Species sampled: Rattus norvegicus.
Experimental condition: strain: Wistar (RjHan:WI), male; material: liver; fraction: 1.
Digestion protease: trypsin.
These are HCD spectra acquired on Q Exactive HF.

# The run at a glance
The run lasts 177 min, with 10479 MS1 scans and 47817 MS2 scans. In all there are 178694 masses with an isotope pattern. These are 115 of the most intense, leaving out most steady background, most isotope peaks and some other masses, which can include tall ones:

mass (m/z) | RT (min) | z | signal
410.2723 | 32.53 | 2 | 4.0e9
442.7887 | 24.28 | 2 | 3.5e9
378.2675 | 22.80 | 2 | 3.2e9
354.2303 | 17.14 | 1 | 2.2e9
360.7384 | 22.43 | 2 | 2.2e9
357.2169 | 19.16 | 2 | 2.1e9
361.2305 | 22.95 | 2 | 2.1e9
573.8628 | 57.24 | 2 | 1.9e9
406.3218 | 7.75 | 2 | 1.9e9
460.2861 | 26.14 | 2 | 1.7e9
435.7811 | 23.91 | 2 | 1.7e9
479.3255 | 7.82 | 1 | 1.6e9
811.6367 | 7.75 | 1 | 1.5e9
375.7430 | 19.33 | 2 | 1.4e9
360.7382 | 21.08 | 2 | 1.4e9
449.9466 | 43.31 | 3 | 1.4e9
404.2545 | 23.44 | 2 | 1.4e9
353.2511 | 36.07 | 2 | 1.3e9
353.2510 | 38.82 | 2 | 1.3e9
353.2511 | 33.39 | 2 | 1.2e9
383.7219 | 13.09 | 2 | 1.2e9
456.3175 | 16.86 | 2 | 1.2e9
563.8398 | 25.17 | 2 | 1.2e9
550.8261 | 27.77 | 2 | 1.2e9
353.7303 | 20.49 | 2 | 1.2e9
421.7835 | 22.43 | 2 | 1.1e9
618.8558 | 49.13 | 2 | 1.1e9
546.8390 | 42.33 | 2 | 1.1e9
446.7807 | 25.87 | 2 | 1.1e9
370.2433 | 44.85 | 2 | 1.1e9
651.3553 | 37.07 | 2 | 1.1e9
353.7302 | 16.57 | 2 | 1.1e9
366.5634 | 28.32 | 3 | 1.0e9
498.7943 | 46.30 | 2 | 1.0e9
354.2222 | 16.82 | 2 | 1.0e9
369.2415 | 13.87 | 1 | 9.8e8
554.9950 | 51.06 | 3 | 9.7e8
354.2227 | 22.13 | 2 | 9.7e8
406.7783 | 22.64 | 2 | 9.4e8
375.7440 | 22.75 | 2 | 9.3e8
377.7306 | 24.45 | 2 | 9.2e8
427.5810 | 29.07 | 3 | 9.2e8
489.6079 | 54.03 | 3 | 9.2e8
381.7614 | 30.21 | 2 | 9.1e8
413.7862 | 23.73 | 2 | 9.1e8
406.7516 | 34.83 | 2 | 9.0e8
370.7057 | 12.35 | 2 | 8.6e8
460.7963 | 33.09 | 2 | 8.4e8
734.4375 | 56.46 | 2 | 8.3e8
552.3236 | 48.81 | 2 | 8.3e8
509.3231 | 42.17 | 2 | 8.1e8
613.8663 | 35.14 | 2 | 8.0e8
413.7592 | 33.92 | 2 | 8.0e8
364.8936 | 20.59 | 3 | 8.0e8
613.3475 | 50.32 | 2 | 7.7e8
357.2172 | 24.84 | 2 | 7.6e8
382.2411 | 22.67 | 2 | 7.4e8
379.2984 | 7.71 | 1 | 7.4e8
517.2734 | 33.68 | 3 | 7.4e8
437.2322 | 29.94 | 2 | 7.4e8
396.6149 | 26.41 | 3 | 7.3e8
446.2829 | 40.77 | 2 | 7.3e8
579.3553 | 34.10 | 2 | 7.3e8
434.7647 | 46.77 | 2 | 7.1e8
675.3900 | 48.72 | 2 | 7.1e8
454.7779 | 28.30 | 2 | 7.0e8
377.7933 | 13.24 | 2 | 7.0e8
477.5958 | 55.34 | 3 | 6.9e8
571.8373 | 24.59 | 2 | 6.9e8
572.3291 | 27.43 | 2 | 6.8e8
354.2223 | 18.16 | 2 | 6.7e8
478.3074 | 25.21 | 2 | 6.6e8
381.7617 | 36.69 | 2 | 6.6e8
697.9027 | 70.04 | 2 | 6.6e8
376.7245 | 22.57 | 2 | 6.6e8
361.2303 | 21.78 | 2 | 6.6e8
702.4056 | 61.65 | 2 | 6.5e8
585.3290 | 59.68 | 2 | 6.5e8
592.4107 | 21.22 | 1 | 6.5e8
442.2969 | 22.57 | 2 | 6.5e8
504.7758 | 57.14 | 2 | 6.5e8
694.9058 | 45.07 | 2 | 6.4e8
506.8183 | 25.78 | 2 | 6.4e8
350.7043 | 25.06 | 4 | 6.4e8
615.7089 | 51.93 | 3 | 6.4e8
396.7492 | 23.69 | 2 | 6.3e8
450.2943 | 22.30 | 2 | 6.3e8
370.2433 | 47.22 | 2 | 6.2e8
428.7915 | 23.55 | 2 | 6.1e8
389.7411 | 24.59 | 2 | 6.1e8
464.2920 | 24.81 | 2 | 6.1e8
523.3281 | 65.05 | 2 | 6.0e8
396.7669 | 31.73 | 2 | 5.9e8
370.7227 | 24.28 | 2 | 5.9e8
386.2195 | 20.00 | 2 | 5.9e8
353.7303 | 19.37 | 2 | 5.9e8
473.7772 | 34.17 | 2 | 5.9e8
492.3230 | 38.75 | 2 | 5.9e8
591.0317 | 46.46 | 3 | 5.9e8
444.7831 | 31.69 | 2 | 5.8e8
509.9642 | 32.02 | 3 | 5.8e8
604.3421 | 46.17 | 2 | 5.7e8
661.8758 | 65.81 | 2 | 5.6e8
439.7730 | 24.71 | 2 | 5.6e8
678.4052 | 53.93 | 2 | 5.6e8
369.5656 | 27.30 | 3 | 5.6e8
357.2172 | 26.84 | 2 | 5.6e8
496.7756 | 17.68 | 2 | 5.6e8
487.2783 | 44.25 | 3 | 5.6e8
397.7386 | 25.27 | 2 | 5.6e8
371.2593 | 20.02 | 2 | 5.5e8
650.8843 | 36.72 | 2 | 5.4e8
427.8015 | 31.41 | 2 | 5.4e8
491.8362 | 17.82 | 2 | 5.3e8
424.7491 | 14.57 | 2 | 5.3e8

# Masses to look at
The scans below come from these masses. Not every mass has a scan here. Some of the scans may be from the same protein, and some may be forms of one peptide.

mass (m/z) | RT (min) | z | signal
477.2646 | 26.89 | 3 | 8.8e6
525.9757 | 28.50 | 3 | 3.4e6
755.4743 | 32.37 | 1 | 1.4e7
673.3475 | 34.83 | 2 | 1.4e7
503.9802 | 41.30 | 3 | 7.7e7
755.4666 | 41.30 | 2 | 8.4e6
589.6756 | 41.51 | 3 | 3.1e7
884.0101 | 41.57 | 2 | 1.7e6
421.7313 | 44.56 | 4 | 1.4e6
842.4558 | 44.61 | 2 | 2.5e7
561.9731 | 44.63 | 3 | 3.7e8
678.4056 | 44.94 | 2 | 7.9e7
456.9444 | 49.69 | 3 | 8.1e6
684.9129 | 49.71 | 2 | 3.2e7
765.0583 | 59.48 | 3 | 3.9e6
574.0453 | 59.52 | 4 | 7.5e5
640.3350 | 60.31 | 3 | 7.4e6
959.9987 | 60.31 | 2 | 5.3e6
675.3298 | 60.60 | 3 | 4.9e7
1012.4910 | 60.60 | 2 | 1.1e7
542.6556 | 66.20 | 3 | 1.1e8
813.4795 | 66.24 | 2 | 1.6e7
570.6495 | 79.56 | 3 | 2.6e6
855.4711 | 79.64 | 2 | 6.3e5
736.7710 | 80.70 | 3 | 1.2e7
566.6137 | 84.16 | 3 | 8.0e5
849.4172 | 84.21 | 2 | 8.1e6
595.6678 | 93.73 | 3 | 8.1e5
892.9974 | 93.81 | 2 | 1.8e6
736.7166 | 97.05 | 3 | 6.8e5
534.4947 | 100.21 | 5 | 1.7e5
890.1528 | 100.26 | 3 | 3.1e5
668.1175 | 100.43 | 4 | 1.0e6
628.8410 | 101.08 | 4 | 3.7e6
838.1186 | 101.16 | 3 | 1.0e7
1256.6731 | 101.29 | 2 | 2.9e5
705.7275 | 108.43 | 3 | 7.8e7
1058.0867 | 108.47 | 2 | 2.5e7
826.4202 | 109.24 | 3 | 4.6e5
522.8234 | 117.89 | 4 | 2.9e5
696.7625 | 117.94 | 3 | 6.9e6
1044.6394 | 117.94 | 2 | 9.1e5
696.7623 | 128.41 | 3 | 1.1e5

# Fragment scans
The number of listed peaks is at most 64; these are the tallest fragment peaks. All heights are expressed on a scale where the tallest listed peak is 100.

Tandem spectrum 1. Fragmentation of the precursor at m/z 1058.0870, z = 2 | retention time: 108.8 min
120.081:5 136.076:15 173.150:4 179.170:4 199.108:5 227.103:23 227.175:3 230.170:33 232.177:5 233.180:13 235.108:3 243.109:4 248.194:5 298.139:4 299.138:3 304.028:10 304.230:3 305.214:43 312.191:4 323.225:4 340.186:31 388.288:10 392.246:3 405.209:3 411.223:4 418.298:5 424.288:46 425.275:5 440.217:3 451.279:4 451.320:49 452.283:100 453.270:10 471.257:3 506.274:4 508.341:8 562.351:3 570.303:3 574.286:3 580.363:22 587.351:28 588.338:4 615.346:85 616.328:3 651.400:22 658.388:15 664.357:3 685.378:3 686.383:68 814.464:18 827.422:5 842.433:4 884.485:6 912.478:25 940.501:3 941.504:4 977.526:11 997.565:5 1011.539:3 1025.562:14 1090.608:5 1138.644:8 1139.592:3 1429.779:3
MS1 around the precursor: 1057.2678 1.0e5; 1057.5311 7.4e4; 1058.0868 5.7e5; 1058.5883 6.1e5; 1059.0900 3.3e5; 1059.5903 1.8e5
Best hit: [TMTpro]-FYAPELLYYAEK[TMTpro]
Probability: 99%
Marked peaks: 120.081 (F immonium); 136.076 (Y immonium); 199.108 (int PE-CO); 227.103 (int PE); 227.175 (int LL); 235.108 (int YA); 298.139 (int APE); 305.214 (intact tag); 340.186 (int PEL); 411.223 (int APEL); 424.288 (a1); 440.217 (int LYY); 451.320 (y1); 452.283 (b1); 453.270 (int PELL); 562.351 (y2-H2O); 580.363 (y2); 587.351 (a2); 615.346 (b2); 651.400 (y3); 658.388 (a3); 686.383 (b3); 814.464 (y4); 884.485 (a5); 912.478 (b5); 977.526 (y5); 997.565 (a6); 1025.562 (b6); 1090.608 (y6); 1138.644 (b7); 1429.779 (y9)

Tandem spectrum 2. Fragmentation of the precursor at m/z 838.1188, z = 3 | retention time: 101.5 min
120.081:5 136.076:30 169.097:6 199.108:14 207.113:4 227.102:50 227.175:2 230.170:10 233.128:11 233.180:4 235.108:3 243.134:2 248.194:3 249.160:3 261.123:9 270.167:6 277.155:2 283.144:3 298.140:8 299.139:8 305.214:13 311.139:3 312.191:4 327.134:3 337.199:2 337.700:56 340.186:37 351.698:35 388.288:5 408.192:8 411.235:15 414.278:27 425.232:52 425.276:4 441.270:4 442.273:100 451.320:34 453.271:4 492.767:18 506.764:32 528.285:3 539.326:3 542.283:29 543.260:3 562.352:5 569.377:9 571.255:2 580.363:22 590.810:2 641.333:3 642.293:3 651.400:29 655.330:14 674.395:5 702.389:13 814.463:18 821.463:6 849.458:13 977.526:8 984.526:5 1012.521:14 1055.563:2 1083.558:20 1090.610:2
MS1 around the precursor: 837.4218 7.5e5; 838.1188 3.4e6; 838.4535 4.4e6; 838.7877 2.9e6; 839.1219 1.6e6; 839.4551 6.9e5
Against scan 1, this peptide measures about 397.18 Da heavier. Shared peaks include that scan's y1, y2, y3, y4, y5 and y6. Shifted by that mass: that scan's b1 to 849.458 (b4 here), b2 to 1012.521 (b5 here), b3 to 1083.558 (b6 here).
Best hit: [TMTpro]-HPYFYAPELLYYAEK[TMTpro]
Probability: 99%
Marked peaks: 120.081 (F immonium); 136.076 (Y immonium); 169.097 (int AP); 199.108 (int PE-CO); 207.113 (int YA-CO); 227.102 (int PE); 227.175 (int LL); 233.128 (int PY-CO); 235.108 (int YA); 243.134 (int EL); 249.160 (int LY-CO); 261.123 (int PY); 270.167 (b2++); 277.155 (int LY); 283.144 (int YF-CO); 298.140 (int APE); 299.139 (int YY-CO); 305.214 (intact tag); 311.139 (int YF); 327.134 (int YY); 340.186 (int PEL); 351.698 (b3++); 408.192 (int PYF); 414.278 (a1); 425.232 (b4++); 442.273 (b1); 451.320 (y1); 453.271 (int PELL); 506.764 (b5++); 539.326 (b2); 542.283 (b6++); 562.352 (y2-H2O); 571.255 (int PYFY); 580.363 (y2); 590.810 (b7++); 642.293 (int PYFYA); 651.400 (y3); 655.330 (b8++); 674.395 (a3); 702.389 (b3); 814.463 (y4); 821.463 (a4); 849.458 (b4); 977.526 (y5); 984.526 (a5); 1012.521 (b5); 1055.563 (a6); 1083.558 (b6); 1090.610 (y6)

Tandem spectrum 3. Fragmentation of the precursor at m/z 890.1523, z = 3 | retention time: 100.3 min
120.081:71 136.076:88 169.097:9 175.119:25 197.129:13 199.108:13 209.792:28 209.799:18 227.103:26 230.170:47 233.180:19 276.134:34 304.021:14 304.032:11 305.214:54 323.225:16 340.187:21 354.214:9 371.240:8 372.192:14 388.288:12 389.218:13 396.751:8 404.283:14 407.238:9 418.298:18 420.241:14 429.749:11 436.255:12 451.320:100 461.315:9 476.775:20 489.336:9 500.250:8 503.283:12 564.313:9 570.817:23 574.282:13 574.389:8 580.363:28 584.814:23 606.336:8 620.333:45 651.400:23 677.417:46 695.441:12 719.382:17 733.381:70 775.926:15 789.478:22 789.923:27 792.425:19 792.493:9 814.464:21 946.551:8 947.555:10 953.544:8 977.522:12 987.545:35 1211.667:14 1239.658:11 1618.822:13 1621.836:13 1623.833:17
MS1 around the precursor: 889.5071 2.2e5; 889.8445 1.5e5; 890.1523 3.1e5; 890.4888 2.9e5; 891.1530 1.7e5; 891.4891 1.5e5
Relative to scan 2, the neutral mass is about 156.10 Da heavier. Recurring here: that scan's y1, y2, y3, y4 and y5. Moved by the same mass, divided by the ion's charge: that scan's b3++ to 429.749 (b4++ here), b4++ to 503.283 (b5++ here), b5++ to 584.814 (b6++ here), b6 to 1239.658 (b7 here), b6++ to 620.333 (b7++ here).
Best hit: [TMTpro]-RHPYFYAPELLYYAEK[TMTpro]
Probability: 99%
Marked peaks: 120.081 (F immonium); 136.076 (Y immonium); 169.097 (int AP); 199.108 (int PE-CO); 227.103 (int PE); 305.214 (intact tag); 340.187 (int PEL); 429.749 (b4++); 451.320 (y1); 461.315 (b1); 503.283 (b5++); 580.363 (y2); 584.814 (b6++); 620.333 (b7++); 651.400 (y3); 677.417 (b3-H2O); 733.381 (b9++); 789.923 (b10++); 814.464 (y4); 977.522 (y5); 987.545 (b5-H2O); 1211.667 (a7); 1239.658 (b7)

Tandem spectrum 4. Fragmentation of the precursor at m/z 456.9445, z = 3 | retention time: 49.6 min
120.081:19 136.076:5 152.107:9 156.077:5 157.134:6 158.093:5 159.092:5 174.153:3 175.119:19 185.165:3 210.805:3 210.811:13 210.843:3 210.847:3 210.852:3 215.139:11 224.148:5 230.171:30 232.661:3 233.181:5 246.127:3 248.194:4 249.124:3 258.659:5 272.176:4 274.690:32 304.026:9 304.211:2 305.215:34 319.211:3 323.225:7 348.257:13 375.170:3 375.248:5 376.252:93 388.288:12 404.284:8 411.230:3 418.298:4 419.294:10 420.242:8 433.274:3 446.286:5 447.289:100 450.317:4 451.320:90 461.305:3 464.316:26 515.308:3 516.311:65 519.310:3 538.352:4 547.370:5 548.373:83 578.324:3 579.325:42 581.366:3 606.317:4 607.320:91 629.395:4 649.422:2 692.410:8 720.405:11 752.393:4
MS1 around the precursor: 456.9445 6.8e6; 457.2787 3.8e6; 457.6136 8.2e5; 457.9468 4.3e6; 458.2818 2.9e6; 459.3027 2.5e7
Best hit: [TMTpro]-AAC[Carbamidomethyl]LTPK[TMTpro]
Probability: 99%
Marked peaks: 215.139 (int LT); 274.690 (y2++); 305.215 (intact tag); 348.257 (a1); 375.170 (int C[Carbamidomethyl]LT); 376.252 (b1); 419.294 (a2); 447.289 (b2); 451.320 (y1); 548.373 (y2); 579.325 (a3); 607.320 (b3); 649.422 (y3); 692.410 (a4); 720.405 (b4)

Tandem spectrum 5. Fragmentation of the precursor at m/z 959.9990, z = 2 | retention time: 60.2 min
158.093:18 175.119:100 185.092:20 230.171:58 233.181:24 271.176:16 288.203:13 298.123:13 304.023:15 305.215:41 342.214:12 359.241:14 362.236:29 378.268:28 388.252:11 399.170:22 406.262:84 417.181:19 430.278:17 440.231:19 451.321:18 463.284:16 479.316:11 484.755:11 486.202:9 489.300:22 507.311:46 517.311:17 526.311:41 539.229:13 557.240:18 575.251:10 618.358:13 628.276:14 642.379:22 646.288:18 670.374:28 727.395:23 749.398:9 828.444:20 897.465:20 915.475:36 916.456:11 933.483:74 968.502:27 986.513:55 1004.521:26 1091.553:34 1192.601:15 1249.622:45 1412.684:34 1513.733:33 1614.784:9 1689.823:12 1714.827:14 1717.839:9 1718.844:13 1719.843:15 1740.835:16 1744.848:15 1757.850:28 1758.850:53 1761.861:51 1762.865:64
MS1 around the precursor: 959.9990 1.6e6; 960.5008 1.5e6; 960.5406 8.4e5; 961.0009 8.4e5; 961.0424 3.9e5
Best hit: [TMTpro]-TTYGTSAPSMTSAALR
Probability: 99%
Marked peaks: 158.093 (y1-NH3); 175.119 (y1); 185.092 (int PS); 271.176 (y2-NH3); 288.203 (y2); 305.215 (intact tag); 342.214 (y3-NH3); 359.241 (y3); 378.268 (a1); 406.262 (b1); 417.181 (int PSMT); 430.278 (y4); 479.316 (a2); 489.300 (b2-H2O); 507.311 (b2); 517.311 (y5); 575.251 (int PSMTSA); 618.358 (y6); 642.379 (a3); 670.374 (b3); 727.395 (b4); 749.398 (y7); 828.444 (b5); 897.465 (b6-H2O); 915.475 (b6); 916.456 (y9-NH3); 933.483 (y9); 968.502 (b7-H2O); 986.513 (b7); 1004.521 (y10); 1091.553 (y11); 1192.601 (y12); 1249.622 (y13); 1412.684 (y14); 1513.733 (y15)

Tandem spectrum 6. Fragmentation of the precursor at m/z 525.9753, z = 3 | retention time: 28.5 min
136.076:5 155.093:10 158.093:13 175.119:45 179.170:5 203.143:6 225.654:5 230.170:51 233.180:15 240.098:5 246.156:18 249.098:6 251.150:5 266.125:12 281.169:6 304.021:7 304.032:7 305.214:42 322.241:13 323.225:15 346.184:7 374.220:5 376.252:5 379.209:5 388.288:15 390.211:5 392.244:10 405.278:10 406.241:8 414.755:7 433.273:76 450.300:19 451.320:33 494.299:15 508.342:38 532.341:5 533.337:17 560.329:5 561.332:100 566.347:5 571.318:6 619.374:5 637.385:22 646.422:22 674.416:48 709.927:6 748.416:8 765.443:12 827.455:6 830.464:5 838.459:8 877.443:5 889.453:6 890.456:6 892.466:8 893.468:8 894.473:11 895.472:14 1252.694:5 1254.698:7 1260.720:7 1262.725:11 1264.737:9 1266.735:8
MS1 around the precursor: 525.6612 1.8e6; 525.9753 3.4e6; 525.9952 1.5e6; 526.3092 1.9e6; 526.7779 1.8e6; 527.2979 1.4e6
Best hit: [TMTpro]-QQLHQEGK[TMTpro]
Probability: 99%
Marked peaks: 251.150 (int LH); 266.125 (int HQ); 305.214 (intact tag); 374.220 (y4-H2O++); 379.209 (int QLH); 405.278 (a1); 406.241 (b4++); 433.273 (b1); 451.320 (y1); 508.342 (y2); 533.337 (a2); 561.332 (b2); 619.374 (y3-H2O); 637.385 (y3); 646.422 (a3); 674.416 (b3); 748.416 (y4-NH3); 765.443 (y4)

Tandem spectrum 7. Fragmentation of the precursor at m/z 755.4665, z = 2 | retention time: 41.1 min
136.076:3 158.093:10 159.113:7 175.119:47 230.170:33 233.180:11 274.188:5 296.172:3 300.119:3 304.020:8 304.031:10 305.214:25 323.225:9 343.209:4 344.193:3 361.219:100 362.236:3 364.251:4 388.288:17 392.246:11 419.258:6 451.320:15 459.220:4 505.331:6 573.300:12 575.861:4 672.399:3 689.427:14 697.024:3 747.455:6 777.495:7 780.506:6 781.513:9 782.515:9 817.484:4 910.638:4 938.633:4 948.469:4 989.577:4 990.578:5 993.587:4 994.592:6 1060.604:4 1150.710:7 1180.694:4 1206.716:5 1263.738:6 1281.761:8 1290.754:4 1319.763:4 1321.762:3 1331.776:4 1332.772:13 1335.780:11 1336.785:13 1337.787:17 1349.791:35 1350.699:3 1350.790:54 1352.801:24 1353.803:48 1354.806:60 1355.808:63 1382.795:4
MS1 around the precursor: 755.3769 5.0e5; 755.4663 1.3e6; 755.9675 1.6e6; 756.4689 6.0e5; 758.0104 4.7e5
Best hit: [TMTpro]-SLK[TMTpro]PDSVR
Probability: 99%
Marked peaks: 158.093 (y1-NH3); 175.119 (y1); 274.188 (y2); 300.119 (int PDS); 305.214 (intact tag); 343.209 (y3-H2O); 344.193 (y3-NH3); 361.219 (y3); 364.251 (a1); 392.246 (b1); 459.220 (y4-NH3); 505.331 (b2); 573.300 (y5)

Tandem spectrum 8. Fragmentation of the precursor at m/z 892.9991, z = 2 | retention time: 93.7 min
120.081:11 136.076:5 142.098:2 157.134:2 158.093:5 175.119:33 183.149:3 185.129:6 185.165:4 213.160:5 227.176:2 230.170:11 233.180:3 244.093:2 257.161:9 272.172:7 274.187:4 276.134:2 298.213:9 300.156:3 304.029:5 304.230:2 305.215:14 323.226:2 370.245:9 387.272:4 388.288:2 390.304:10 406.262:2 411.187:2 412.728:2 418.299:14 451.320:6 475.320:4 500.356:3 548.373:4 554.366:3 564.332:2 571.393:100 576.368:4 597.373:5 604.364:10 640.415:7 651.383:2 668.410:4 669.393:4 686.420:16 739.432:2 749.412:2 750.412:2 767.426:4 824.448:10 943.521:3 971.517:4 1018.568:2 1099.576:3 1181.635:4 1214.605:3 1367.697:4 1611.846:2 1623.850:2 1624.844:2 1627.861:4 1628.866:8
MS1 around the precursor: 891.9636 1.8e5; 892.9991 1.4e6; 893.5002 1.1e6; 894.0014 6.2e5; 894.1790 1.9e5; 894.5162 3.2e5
Best hit: [TMTpro]-LGEYGFQN[Deamidated]AILVR
Probability: 85%
Next best: [TMTpro]-LGEYGFQN[Deamidated]ALIVR 15%
Marked peaks for the leading candidate: 120.081 (F immonium); 136.076 (Y immonium); 157.134 (int AI-CO); 158.093 (y1-NH3); 175.119 (y1); 185.129 (int AI); 185.165 (int LV-CO); 213.160 (int LV); 227.176 (int IL); 244.093 (int QN[Deamidated]); 257.161 (y2-NH3); 274.187 (y2); 276.134 (int FQ); 298.213 (int AIL); 300.156 (int N[Deamidated]AI); 305.215 (intact tag); 370.245 (y3-NH3); 387.272 (y3); 390.304 (a1); 418.299 (b1); 475.320 (b2); 500.356 (y4); 554.366 (y5-NH3); 571.393 (y5); 576.368 (a3); 604.364 (b3); 669.393 (y6-NH3); 686.420 (y6); 739.432 (a4); 749.412 (b4-H2O); 767.426 (b4); 824.448 (b5); 943.521 (a6); 971.517 (b6); 1018.568 (y9); 1099.576 (b7); 1181.635 (y10); 1214.605 (b8); 1367.697 (y12)

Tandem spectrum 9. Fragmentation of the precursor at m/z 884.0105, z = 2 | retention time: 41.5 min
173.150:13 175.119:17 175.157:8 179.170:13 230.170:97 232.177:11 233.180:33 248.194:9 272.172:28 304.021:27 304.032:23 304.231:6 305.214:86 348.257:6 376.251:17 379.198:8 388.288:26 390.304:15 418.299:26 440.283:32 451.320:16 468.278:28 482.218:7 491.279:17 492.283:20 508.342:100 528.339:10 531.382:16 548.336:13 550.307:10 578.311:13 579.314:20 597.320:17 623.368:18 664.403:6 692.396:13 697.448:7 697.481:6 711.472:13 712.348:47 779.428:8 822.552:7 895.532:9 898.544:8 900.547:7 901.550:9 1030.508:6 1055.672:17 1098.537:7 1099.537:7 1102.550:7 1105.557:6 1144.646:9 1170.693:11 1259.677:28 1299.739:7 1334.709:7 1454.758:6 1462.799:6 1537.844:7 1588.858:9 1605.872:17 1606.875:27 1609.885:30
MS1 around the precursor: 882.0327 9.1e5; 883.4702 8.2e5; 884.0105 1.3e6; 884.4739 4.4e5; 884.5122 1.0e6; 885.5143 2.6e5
Best hit: [TMTpro]-YEDK[TMTpro]DGK[TMTpro]
Probability: 99%
Marked peaks: 305.214 (intact tag); 440.283 (a1); 451.320 (y1); 468.278 (b1); 508.342 (y2); 528.339 (y4++); 579.314 (b2-H2O); 597.320 (b2); 623.368 (y3); 712.348 (b3); 1055.672 (y4); 1144.646 (b4); 1170.693 (y5); 1259.677 (b5); 1299.739 (y6)

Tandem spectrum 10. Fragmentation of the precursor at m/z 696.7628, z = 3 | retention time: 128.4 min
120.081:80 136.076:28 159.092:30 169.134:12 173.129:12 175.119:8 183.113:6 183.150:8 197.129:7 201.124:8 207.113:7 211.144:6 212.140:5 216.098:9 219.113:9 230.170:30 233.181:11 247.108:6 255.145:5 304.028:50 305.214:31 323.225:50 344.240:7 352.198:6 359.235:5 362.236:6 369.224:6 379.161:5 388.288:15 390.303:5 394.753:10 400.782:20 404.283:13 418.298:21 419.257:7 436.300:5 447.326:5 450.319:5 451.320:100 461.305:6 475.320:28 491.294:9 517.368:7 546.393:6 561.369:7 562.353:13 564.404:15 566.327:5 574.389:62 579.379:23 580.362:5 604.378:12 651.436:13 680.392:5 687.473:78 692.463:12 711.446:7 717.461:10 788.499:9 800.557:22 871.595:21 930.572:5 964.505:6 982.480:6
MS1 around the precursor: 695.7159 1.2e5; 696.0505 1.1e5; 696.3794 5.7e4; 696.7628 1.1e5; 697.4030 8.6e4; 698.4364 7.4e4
Best hit: [TMTpro]-GLVLIAFSQYLQK[TMTpro]
Probability: 99%
Marked peaks: 120.081 (F immonium); 136.076 (Y immonium); 216.098 (int SQ); 219.113 (int AF); 305.214 (intact tag); 362.236 (b1); 379.161 (int SQY); 447.326 (a2); 451.320 (y1); 475.320 (b2); 546.393 (a3); 561.369 (y2-H2O); 562.353 (y2-NH3); 574.389 (b3); 579.379 (y2); 687.473 (b4); 692.463 (y3); 800.557 (b5); 871.595 (b6)

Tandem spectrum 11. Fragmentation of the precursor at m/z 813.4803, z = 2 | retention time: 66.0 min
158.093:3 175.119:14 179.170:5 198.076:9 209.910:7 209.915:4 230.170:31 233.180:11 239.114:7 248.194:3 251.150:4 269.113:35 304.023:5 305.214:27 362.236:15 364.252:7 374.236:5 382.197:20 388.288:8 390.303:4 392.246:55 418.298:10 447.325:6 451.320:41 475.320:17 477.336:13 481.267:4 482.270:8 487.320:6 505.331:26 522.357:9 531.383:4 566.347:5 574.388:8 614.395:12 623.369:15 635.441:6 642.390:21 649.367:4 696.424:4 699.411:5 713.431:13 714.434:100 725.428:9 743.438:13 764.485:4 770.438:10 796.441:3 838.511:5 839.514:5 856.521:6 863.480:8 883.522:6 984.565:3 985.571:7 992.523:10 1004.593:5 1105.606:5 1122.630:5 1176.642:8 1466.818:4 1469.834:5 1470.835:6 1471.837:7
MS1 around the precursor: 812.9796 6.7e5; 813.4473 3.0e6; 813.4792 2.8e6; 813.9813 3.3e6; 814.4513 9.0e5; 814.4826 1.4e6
Best hit: [TMTpro]-SIHTLFGDK[TMTpro]
Probability: 70%
Next best: [TMTpro]-SLHTLFGDK[TMTpro] 30%
Marked peaks for the leading candidate: 305.214 (intact tag); 364.252 (a1); 392.246 (b1); 451.320 (y1); 477.336 (a2); 487.320 (b2-H2O); 505.331 (b2); 566.347 (y2); 614.395 (a3); 623.369 (y3); 642.390 (b3); 725.428 (b4-H2O); 743.438 (b4); 770.438 (y4); 838.511 (b5-H2O); 839.514 (b5-H2O 13C); 856.521 (b5); 883.522 (y5); 984.565 (y6); 985.571 (b6-H2O)

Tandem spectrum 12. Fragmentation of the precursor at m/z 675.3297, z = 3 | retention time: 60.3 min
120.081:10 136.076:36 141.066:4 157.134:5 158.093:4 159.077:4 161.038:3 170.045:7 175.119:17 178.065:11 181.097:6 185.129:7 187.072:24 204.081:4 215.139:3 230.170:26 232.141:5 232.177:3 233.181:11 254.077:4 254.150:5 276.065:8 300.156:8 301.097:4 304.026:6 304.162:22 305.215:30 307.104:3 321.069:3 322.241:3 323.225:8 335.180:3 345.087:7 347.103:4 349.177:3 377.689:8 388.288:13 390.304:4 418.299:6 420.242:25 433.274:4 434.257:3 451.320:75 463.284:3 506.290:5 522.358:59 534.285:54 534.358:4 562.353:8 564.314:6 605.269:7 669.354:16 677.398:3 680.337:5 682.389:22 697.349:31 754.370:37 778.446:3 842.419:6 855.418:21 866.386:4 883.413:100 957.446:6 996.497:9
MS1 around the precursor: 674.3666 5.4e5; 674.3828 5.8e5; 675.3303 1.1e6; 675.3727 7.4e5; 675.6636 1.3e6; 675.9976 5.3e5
Best hit: [TMTpro]-DNYGELADC[Carbamidomethyl]C[Carbamidomethyl]AK[TMTpro]
Probability: 99%
Marked peaks: 136.076 (Y immonium); 157.134 (int LA-CO); 159.077 (int GE-CO); 185.129 (int LA); 187.072 (int GE); 276.065 (int DC[Carbamidomethyl]); 300.156 (int GEL); 305.215 (intact tag); 321.069 (int C[Carbamidomethyl]C[Carbamidomethyl]); 347.103 (int ADC[Carbamidomethyl]); 420.242 (b1); 451.320 (y1); 506.290 (a2); 522.358 (y2); 534.285 (b2); 669.354 (a3); 682.389 (y3); 697.349 (b3); 754.370 (b4); 842.419 (y4); 855.418 (a5); 866.386 (b5-NH3); 883.413 (b5); 957.446 (y5); 996.497 (b6)

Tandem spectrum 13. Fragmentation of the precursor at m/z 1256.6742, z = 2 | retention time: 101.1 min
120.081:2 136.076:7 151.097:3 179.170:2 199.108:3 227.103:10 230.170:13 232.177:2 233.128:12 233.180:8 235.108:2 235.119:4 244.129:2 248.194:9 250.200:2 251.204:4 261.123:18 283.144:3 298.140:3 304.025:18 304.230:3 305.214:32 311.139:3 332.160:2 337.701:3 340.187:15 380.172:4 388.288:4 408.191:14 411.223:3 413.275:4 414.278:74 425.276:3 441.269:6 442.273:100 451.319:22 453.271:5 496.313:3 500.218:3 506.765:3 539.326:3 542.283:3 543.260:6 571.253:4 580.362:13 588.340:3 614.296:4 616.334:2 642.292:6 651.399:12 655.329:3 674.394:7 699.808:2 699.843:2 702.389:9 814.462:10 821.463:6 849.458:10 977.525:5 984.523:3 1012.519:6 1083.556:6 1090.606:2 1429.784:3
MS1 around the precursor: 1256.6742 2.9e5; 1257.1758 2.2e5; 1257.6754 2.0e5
The same neutral mass as scan 2, in a different charge state and at about the same time. The peaks in common include scan 2's b6, b8++, y1, y2, y3, y4, y5 and y6.
Best hit: [TMTpro]-HPYFYAPELLYYAEK[TMTpro]
Probability: 99%
Marked peaks: 120.081 (F immonium); 136.076 (Y immonium); 199.108 (int PE-CO); 227.103 (int PE); 233.128 (int PY-CO); 235.108 (int YA); 261.123 (int PY); 283.144 (int YF-CO); 298.140 (int APE); 305.214 (intact tag); 311.139 (int YF); 332.160 (int YAP); 340.187 (int PEL); 408.191 (int PYF); 411.223 (int APEL); 414.278 (a1); 442.273 (b1); 451.319 (y1); 453.271 (int PELL); 539.326 (b2); 571.253 (int PYFY); 580.362 (y2); 616.334 (int PELLY); 642.292 (int PYFYA); 651.399 (y3); 655.329 (b8++); 674.394 (a3); 702.389 (b3); 814.462 (y4); 821.463 (a4); 849.458 (b4); 977.525 (y5); 984.523 (a5); 1012.519 (b5); 1083.556 (b6); 1090.606 (y6); 1429.784 (y9)

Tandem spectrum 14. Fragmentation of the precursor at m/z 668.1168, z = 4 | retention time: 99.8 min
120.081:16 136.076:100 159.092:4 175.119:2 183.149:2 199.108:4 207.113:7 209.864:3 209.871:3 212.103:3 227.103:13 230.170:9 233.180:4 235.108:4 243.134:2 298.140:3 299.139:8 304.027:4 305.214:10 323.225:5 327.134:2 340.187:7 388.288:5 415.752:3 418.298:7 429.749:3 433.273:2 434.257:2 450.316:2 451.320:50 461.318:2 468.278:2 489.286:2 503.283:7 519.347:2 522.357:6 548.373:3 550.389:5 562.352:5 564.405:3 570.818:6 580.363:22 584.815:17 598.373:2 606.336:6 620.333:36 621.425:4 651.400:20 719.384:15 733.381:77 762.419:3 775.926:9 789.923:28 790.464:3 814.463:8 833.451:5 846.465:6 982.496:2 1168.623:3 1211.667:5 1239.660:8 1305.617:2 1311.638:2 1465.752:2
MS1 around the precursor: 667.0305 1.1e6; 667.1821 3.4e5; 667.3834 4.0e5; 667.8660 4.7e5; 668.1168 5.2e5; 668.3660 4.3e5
Best hit: [TMTpro]-RHPYFYAPELLYYAEK[TMTpro] via the M+1 peak
Probability: 99%
Marked peaks: 120.081 (F immonium); 136.076 (Y immonium); 199.108 (int PE-CO); 207.113 (int YA-CO); 227.103 (int PE); 235.108 (int YA); 243.134 (int EL); 298.140 (int APE); 299.139 (int YY-CO); 305.214 (intact tag); 327.134 (int YY); 340.187 (int PEL); 429.749 (b4++); 451.320 (y1); 461.318 (b1); 503.283 (b5++); 562.352 (y2-H2O); 580.363 (y2); 584.815 (b6++); 598.373 (b2); 620.333 (b7++); 651.400 (y3); 733.381 (b9++); 789.923 (b10++); 814.463 (y4); 846.465 (b11++); 1168.623 (b6); 1211.667 (a7); 1239.660 (b7); 1465.752 (b9)

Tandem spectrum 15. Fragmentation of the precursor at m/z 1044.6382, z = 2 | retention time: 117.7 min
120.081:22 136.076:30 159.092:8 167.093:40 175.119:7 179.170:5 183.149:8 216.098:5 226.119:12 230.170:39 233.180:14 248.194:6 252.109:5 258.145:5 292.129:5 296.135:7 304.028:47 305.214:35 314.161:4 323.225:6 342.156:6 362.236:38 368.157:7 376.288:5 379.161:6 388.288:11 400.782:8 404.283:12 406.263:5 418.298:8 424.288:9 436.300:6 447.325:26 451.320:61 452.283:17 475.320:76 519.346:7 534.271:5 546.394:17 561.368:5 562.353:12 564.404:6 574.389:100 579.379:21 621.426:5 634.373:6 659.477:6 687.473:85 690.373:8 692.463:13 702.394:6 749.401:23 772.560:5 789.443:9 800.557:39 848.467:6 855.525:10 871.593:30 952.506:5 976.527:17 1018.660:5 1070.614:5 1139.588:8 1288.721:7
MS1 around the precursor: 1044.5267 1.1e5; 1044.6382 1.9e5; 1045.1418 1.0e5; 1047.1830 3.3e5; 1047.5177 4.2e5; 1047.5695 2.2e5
The same neutral mass as scan 10, in a different charge state, but 11 min earlier. Recurring here: that scan's b2, b3, b4, b5, b6, y1, y2 and y3.
Best hit: [TMTpro]-GLVLIAFSQYLQK[TMTpro]
Probability: 99%
Marked peaks: 120.081 (F immonium); 136.076 (Y immonium); 216.098 (int SQ); 292.129 (int QY); 305.214 (intact tag); 362.236 (b1); 379.161 (int SQY); 447.325 (a2); 451.320 (y1); 475.320 (b2); 546.394 (a3); 561.368 (y2-H2O); 562.353 (y2-NH3); 574.389 (b3); 579.379 (y2); 659.477 (a4); 687.473 (b4); 692.463 (y3); 772.560 (a5); 800.557 (b5); 855.525 (y4); 871.593 (b6); 1018.660 (b7); 1070.614 (y6); 1288.721 (y8)

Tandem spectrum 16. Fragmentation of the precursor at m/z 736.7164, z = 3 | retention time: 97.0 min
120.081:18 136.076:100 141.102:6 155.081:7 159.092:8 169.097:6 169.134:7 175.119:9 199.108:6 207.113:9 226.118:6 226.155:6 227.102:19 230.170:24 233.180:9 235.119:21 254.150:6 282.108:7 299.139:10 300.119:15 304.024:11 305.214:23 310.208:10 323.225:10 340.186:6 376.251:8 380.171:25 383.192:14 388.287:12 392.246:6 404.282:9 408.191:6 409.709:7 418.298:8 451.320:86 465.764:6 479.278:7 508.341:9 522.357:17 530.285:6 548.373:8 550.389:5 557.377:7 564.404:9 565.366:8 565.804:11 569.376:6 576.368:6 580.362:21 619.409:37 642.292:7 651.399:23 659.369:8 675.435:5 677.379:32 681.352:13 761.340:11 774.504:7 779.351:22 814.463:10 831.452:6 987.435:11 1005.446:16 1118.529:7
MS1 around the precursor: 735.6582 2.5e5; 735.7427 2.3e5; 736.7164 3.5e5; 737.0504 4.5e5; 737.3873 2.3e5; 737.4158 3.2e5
Compared with scan 13, this peptide measures about 304.21 Da lighter. Recurring here: that scan's y1, y2, y3 and y4. Moved by the same mass: scan 13's b2 to 235.119, b6 to 779.351.
Best hit: HPYFYAPELLYYAEK[TMTpro]
Probability: 99%
Marked peaks: 120.081 (F immonium); 136.076 (Y immonium); 141.102 (int AP-CO); 169.097 (int AP); 199.108 (int PE-CO); 227.102 (int PE); 235.119 (b2); 305.214 (intact tag); 340.186 (int PEL); 380.171 (b3-H2O); 408.191 (int PYF); 451.320 (y1); 580.362 (y2); 642.292 (int PYFYA); 651.399 (y3); 761.340 (b6-H2O); 779.351 (b6); 814.463 (y4); 987.435 (b8-H2O); 1005.446 (b8); 1118.529 (b9)

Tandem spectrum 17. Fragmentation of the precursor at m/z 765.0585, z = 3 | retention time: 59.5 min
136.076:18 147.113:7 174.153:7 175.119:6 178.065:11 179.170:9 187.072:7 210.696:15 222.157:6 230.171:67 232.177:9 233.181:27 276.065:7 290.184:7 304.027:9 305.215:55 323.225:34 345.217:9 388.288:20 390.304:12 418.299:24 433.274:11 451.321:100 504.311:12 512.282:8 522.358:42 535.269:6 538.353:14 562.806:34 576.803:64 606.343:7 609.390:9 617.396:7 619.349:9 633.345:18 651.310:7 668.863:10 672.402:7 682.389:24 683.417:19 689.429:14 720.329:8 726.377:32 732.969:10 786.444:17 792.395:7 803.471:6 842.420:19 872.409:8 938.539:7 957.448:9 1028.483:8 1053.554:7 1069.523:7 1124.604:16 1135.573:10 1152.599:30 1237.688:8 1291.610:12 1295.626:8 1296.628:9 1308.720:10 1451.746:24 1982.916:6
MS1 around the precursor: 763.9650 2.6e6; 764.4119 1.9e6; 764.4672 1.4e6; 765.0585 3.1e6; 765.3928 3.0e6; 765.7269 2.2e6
Compared with scan 12, this peptide measures about 269.19 Da heavier. Shared peaks include scan 12's y1, y2, y3, y4 and y5. Moved by the same mass: scan 12's b1 to 689.429 (b3 here), b2 to 803.471 (b4 here), b5 to 1152.599 (b7 here).
Best hit: [TMTpro]-LRDNYGELADC[Carbamidomethyl]C[Carbamidomethyl]AK[TMTpro]
Probability: 99%
Marked peaks: 136.076 (Y immonium); 187.072 (int GE); 276.065 (int DC[Carbamidomethyl]); 305.215 (intact tag); 345.217 (b3++); 390.304 (a1); 418.299 (b1); 451.321 (y1); 512.282 (b6++); 522.358 (y2); 576.803 (b7++); 633.345 (b8++); 668.863 (b9++); 672.402 (b3-NH3); 682.389 (y3); 689.429 (b3); 726.377 (b10++); 786.444 (b4-NH3); 803.471 (b4); 842.420 (y4); 957.448 (y5); 1028.483 (y6); 1124.604 (a7); 1135.573 (b7-NH3); 1152.599 (b7); 1451.746 (b10)

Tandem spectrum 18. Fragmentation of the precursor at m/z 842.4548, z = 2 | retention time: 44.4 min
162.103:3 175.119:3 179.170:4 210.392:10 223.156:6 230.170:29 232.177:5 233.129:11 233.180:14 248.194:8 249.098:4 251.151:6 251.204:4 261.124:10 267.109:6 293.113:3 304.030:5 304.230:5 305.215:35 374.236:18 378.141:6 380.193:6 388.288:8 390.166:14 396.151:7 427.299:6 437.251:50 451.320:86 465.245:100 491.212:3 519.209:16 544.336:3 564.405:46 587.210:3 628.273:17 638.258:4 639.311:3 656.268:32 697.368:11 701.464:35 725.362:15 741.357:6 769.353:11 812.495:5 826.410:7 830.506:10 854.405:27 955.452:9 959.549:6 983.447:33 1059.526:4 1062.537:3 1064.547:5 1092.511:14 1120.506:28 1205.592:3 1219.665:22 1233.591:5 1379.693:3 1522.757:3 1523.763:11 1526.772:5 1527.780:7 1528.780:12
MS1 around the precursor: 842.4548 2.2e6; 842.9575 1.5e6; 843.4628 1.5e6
Best hit: [TMTpro]-C[Carbamidomethyl]PYEEHIK[TMTpro]
Probability: 99%
Marked peaks: 223.156 (int HI-CO); 233.129 (int PY-CO); 249.098 (int EH-H2O); 251.151 (int HI); 261.124 (int PY); 267.109 (int EH); 293.113 (int YE); 305.215 (intact tag); 378.141 (int EEH-H2O); 380.193 (int EHI); 390.166 (int PYE); 396.151 (int EEH); 437.251 (a1); 451.320 (y1); 465.245 (b1); 519.209 (int PYEE); 564.405 (y2); 656.268 (int PYEEH); 697.368 (a3); 701.464 (y3); 725.362 (b3); 769.353 (int PYEEHI); 812.495 (y4-H2O); 826.410 (a4); 830.506 (y4); 854.405 (b4); 955.452 (a5); 959.549 (y5); 983.447 (b5); 1092.511 (a6); 1120.506 (b6); 1205.592 (a7); 1219.665 (y7); 1233.591 (b7)

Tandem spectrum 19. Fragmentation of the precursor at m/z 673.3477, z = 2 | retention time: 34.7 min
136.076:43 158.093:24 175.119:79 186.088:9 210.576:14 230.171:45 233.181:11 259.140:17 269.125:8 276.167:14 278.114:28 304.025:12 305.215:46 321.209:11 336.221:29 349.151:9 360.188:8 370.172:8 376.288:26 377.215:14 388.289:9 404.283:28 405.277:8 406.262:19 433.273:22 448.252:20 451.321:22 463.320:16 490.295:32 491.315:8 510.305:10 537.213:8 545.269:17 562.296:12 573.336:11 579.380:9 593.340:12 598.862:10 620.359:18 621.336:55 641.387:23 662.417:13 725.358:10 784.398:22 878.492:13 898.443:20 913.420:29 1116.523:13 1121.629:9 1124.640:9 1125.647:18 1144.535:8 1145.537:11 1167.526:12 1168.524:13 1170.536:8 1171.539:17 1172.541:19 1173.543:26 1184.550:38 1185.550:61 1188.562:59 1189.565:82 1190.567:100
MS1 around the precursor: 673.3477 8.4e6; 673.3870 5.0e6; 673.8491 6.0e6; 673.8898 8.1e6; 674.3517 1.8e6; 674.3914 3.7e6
Best hit: [TMTpro]-QGMYNATTR
Probability: 99%
Marked peaks: 136.076 (Y immonium); 158.093 (y1-NH3); 175.119 (y1); 259.140 (y2-NH3); 276.167 (y2); 305.215 (intact tag); 349.151 (int YNA); 360.188 (y3-NH3); 377.215 (y3); 405.277 (a1); 433.273 (b1); 448.252 (y4); 490.295 (b2); 545.269 (y5-NH3); 562.296 (y5); 593.340 (a3); 621.336 (b3); 725.358 (y6); 784.398 (b4); 898.443 (b5); 913.420 (y8)

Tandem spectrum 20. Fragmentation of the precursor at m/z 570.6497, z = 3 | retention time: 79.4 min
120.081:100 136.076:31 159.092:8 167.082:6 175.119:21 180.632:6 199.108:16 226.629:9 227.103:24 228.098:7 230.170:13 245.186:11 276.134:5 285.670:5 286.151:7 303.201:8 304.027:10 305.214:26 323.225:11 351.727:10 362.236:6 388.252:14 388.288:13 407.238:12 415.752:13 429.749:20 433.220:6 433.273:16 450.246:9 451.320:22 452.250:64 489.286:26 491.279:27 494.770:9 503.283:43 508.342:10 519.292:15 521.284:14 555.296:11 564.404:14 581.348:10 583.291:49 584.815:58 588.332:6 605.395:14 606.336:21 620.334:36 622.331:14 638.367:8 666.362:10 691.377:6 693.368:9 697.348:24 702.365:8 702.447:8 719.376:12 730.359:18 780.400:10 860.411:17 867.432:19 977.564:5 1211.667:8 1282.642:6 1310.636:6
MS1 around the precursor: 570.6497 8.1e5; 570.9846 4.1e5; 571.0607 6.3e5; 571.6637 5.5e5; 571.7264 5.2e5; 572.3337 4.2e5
Relative to scan 3, the neutral mass is about 958.51 Da lighter. Shared peaks include scan 3's b4++, b5++, b6++ and b7++.
Best hit: [TMTpro]-RHPYFYAPELL
Probability: 98%
Marked peaks: 120.081 (F immonium); 136.076 (Y immonium); 245.186 (y2); 305.214 (intact tag); 429.749 (b4++); 494.770 (b5-NH3++); 503.283 (b5++); 581.348 (b2-NH3); 584.815 (b6++); 620.334 (b7++)

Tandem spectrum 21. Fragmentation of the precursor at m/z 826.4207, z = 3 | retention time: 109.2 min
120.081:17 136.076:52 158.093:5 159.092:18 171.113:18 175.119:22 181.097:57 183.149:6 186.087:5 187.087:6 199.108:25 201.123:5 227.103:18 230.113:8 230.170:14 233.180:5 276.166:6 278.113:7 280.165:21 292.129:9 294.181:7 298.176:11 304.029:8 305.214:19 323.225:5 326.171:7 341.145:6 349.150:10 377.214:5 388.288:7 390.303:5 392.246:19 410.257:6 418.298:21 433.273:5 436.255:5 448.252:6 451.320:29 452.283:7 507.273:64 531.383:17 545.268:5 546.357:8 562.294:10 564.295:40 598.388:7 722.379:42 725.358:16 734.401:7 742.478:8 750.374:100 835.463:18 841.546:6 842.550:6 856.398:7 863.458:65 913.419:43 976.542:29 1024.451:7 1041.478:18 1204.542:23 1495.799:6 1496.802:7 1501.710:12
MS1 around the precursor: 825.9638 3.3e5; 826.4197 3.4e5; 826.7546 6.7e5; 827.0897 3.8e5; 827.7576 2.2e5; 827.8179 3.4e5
Compared with scan 19, this peptide measures about 1131.56 Da heavier. Recurring here: that scan's y1, y2, y3, y4, y5, y6 and y8.
Best hit: [TMTpro]-SN[Deamidated]GWILPTVYQGMYNATTR
Probability: 99%
Marked peaks: 136.076 (Y immonium); 158.093 (y1-NH3); 159.092 (W immonium); 171.113 (int PT-CO); 175.119 (y1); 181.097 (int PT-H2O); 186.087 (int QG); 199.108 (int PT); 201.123 (int TV); 276.166 (y2); 278.113 (int YN); 280.165 (int PTV-H2O); 292.129 (int YQ); 298.176 (int PTV); 305.214 (intact tag); 349.150 (int YQG); 377.214 (y3); 392.246 (b1); 448.252 (y4); 507.273 (b2); 545.268 (y5-NH3); 562.294 (y5); 564.295 (b3); 722.379 (a4); 725.358 (y6); 750.374 (b4); 835.463 (a5); 856.398 (y7); 863.458 (b5); 913.419 (y8); 976.542 (b6); 1024.451 (y9-NH3); 1041.478 (y9); 1204.542 (y10); 1501.710 (y13)

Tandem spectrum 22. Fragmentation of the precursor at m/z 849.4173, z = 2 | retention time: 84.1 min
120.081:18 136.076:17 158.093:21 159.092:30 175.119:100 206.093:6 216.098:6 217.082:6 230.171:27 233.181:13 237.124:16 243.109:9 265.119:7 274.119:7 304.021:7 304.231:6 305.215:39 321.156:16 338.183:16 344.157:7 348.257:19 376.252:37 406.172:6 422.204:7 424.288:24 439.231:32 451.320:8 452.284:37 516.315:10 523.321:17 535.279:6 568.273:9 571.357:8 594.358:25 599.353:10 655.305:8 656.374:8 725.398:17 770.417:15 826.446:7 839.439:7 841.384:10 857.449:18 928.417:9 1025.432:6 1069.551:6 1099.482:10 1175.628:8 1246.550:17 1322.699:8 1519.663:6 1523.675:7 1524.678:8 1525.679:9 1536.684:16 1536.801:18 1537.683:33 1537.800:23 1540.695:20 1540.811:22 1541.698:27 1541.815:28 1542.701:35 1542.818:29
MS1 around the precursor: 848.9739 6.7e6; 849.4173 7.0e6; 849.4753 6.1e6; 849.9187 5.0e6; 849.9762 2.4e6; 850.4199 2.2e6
Best hit: [TMTpro]-FFGNSWSETYR
Probability: 99%
Marked peaks: 120.081 (F immonium); 136.076 (Y immonium); 158.093 (y1-NH3); 159.092 (W immonium); 175.119 (y1); 217.082 (int SE); 237.124 (int TY-CO); 265.119 (int TY); 274.119 (int SW); 305.215 (intact tag); 321.156 (y2-NH3); 338.183 (y2); 406.172 (int FGNS); 422.204 (y3-NH3); 424.288 (a1); 439.231 (y3); 452.284 (b1); 568.273 (y4); 571.357 (a2); 599.353 (b2); 655.305 (y5); 656.374 (b3); 770.417 (b4); 839.439 (b5-H2O); 841.384 (y6); 857.449 (b5); 928.417 (y7); 1025.432 (y8-NH3); 1099.482 (y9); 1246.550 (y10)
Looks chimeric with: [TMTpro]-AFAMTNQILVER (2+), giving 516.315 (y4); 523.321 (b2); 594.358 (b3); 725.398 (b4); 826.446 (b5)

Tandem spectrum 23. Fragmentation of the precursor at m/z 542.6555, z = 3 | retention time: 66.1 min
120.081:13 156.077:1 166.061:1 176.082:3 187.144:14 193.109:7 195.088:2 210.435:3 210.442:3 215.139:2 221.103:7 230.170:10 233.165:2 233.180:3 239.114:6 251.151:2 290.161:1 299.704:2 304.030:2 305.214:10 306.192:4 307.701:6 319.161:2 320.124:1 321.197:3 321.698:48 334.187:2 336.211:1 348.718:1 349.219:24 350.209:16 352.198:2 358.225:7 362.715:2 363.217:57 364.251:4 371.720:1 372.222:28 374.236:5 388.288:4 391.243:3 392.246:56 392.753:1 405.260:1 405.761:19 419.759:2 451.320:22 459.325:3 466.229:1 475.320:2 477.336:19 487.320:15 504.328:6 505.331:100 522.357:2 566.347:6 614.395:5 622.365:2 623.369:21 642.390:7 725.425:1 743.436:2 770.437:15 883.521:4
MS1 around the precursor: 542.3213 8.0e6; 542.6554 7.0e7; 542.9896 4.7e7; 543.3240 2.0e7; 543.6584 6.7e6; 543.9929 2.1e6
Best hit: [TMTpro]-SIHTLFGDK[TMTpro]
Probability: 70%
Next best: [TMTpro]-SLHTLFGDK[TMTpro] 30%
Marked peaks for the leading candidate: 120.081 (F immonium); 187.144 (int TL-CO); 215.139 (int TL); 221.103 (int HT-H2O); 239.114 (int HT); 251.151 (int IH); 305.214 (intact tag); 320.124 (int FGD); 321.698 (b3++); 334.187 (int IHT-H2O); 352.198 (int IHT); 363.217 (b4-H2O++); 364.251 (a1); 372.222 (b4++); 392.246 (b1); 419.759 (b5-H2O++); 451.320 (y1); 477.336 (a2); 487.320 (b2-H2O); 505.331 (b2); 566.347 (y2); 614.395 (a3); 623.369 (y3); 642.390 (b3); 725.425 (b4-H2O); 743.436 (b4); 770.437 (y4); 883.521 (y5)

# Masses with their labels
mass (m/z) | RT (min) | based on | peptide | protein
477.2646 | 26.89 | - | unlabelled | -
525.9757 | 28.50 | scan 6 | [TMTpro]-QQLHQEGK[TMTpro] | Akr7a2
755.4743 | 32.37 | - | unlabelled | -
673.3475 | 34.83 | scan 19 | [TMTpro]-QGMYNATTR | Akr7a2
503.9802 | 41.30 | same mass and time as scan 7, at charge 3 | [TMTpro]-SLK[TMTpro]PDSVR | Akr7a2
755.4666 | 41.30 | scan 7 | [TMTpro]-SLK[TMTpro]PDSVR | Akr7a2
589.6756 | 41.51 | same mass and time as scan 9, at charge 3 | [TMTpro]-YEDK[TMTpro]DGK[TMTpro] | Akr7a2
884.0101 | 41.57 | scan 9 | [TMTpro]-YEDK[TMTpro]DGK[TMTpro] | Akr7a2
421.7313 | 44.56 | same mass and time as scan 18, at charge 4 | [TMTpro]-C[Carbamidomethyl]PYEEHIK[TMTpro] | Alb
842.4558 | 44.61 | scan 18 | [TMTpro]-C[Carbamidomethyl]PYEEHIK[TMTpro] | Alb
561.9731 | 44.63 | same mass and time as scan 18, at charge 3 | [TMTpro]-C[Carbamidomethyl]PYEEHIK[TMTpro] | Alb
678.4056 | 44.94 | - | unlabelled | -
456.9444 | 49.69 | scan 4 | [TMTpro]-AAC[Carbamidomethyl]LTPK[TMTpro] | Alb
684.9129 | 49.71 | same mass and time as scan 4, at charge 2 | [TMTpro]-AAC[Carbamidomethyl]LTPK[TMTpro] | Alb
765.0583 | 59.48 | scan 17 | [TMTpro]-LRDNYGELADC[Carbamidomethyl]C[Carbamidomethyl]AK[TMTpro] | Alb
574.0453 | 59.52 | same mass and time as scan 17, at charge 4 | [TMTpro]-LRDNYGELADC[Carbamidomethyl]C[Carbamidomethyl]AK[TMTpro] | Alb
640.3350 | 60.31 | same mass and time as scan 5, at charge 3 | [TMTpro]-TTYGTSAPSMTSAALR | Akr7a2
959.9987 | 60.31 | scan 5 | [TMTpro]-TTYGTSAPSMTSAALR | Akr7a2
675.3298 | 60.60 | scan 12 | [TMTpro]-DNYGELADC[Carbamidomethyl]C[Carbamidomethyl]AK[TMTpro] | Alb
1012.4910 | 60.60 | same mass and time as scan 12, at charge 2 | [TMTpro]-DNYGELADC[Carbamidomethyl]C[Carbamidomethyl]AK[TMTpro] | Alb
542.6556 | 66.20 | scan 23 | [TMTpro]-SIHTLFGDK[TMTpro] (I or L uncertain) | Alb
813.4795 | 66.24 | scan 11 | [TMTpro]-SIHTLFGDK[TMTpro] (I or L uncertain) | Alb
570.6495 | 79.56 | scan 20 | [TMTpro]-RHPYFYAPELL | Alb
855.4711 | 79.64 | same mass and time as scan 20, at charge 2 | [TMTpro]-RHPYFYAPELL | Alb
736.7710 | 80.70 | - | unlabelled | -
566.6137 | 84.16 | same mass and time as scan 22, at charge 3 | [TMTpro]-FFGNSWSETYR | Akr7a2
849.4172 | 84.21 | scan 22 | [TMTpro]-FFGNSWSETYR | Akr7a2
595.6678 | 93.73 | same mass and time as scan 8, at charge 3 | [TMTpro]-LGEYGFQN[Deamidated]AILVR | a variant or close relative of Alb
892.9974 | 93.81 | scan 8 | [TMTpro]-LGEYGFQN[Deamidated]AILVR | a variant or close relative of Alb
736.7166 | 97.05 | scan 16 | HPYFYAPELLYYAEK[TMTpro] | Alb
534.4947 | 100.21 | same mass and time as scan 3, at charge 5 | [TMTpro]-RHPYFYAPELLYYAEK[TMTpro] | Alb
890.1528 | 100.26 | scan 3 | [TMTpro]-RHPYFYAPELLYYAEK[TMTpro] | Alb
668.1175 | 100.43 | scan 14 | [TMTpro]-RHPYFYAPELLYYAEK[TMTpro] via the M+1 peak | Alb
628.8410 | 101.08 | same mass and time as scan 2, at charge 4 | [TMTpro]-HPYFYAPELLYYAEK[TMTpro] | Alb
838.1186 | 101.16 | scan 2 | [TMTpro]-HPYFYAPELLYYAEK[TMTpro] | Alb
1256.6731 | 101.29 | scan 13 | [TMTpro]-HPYFYAPELLYYAEK[TMTpro] | Alb
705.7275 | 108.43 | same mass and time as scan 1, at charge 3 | [TMTpro]-FYAPELLYYAEK[TMTpro] | Alb
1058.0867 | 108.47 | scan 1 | [TMTpro]-FYAPELLYYAEK[TMTpro] | Alb
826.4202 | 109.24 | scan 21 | [TMTpro]-SN[Deamidated]GWILPTVYQGMYNATTR | Akr7a2
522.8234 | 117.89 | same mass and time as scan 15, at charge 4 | [TMTpro]-GLVLIAFSQYLQK[TMTpro] | Alb
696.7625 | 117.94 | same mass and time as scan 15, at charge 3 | [TMTpro]-GLVLIAFSQYLQK[TMTpro] | Alb
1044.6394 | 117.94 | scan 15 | [TMTpro]-GLVLIAFSQYLQK[TMTpro] | Alb
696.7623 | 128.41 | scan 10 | [TMTpro]-GLVLIAFSQYLQK[TMTpro] | Alb

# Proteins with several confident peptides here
- Scans 1, 2, 3, 4, 8, 10, 11, 12, 13, 14, 15, 16, 17, 18, 20 and 23: 11 peptides of Albumin (Alb, P02770) or of its close relatives.
- Scans 5, 6, 7, 9, 19, 21 and 22: 7 peptides of Aflatoxin B1 aldehyde reductase member 2 (Akr7a2, Q8CG45). These scans cover residues 121-128, 165-172, 195-213, 247-253, 259-269 and 290-305 of its 367 residues.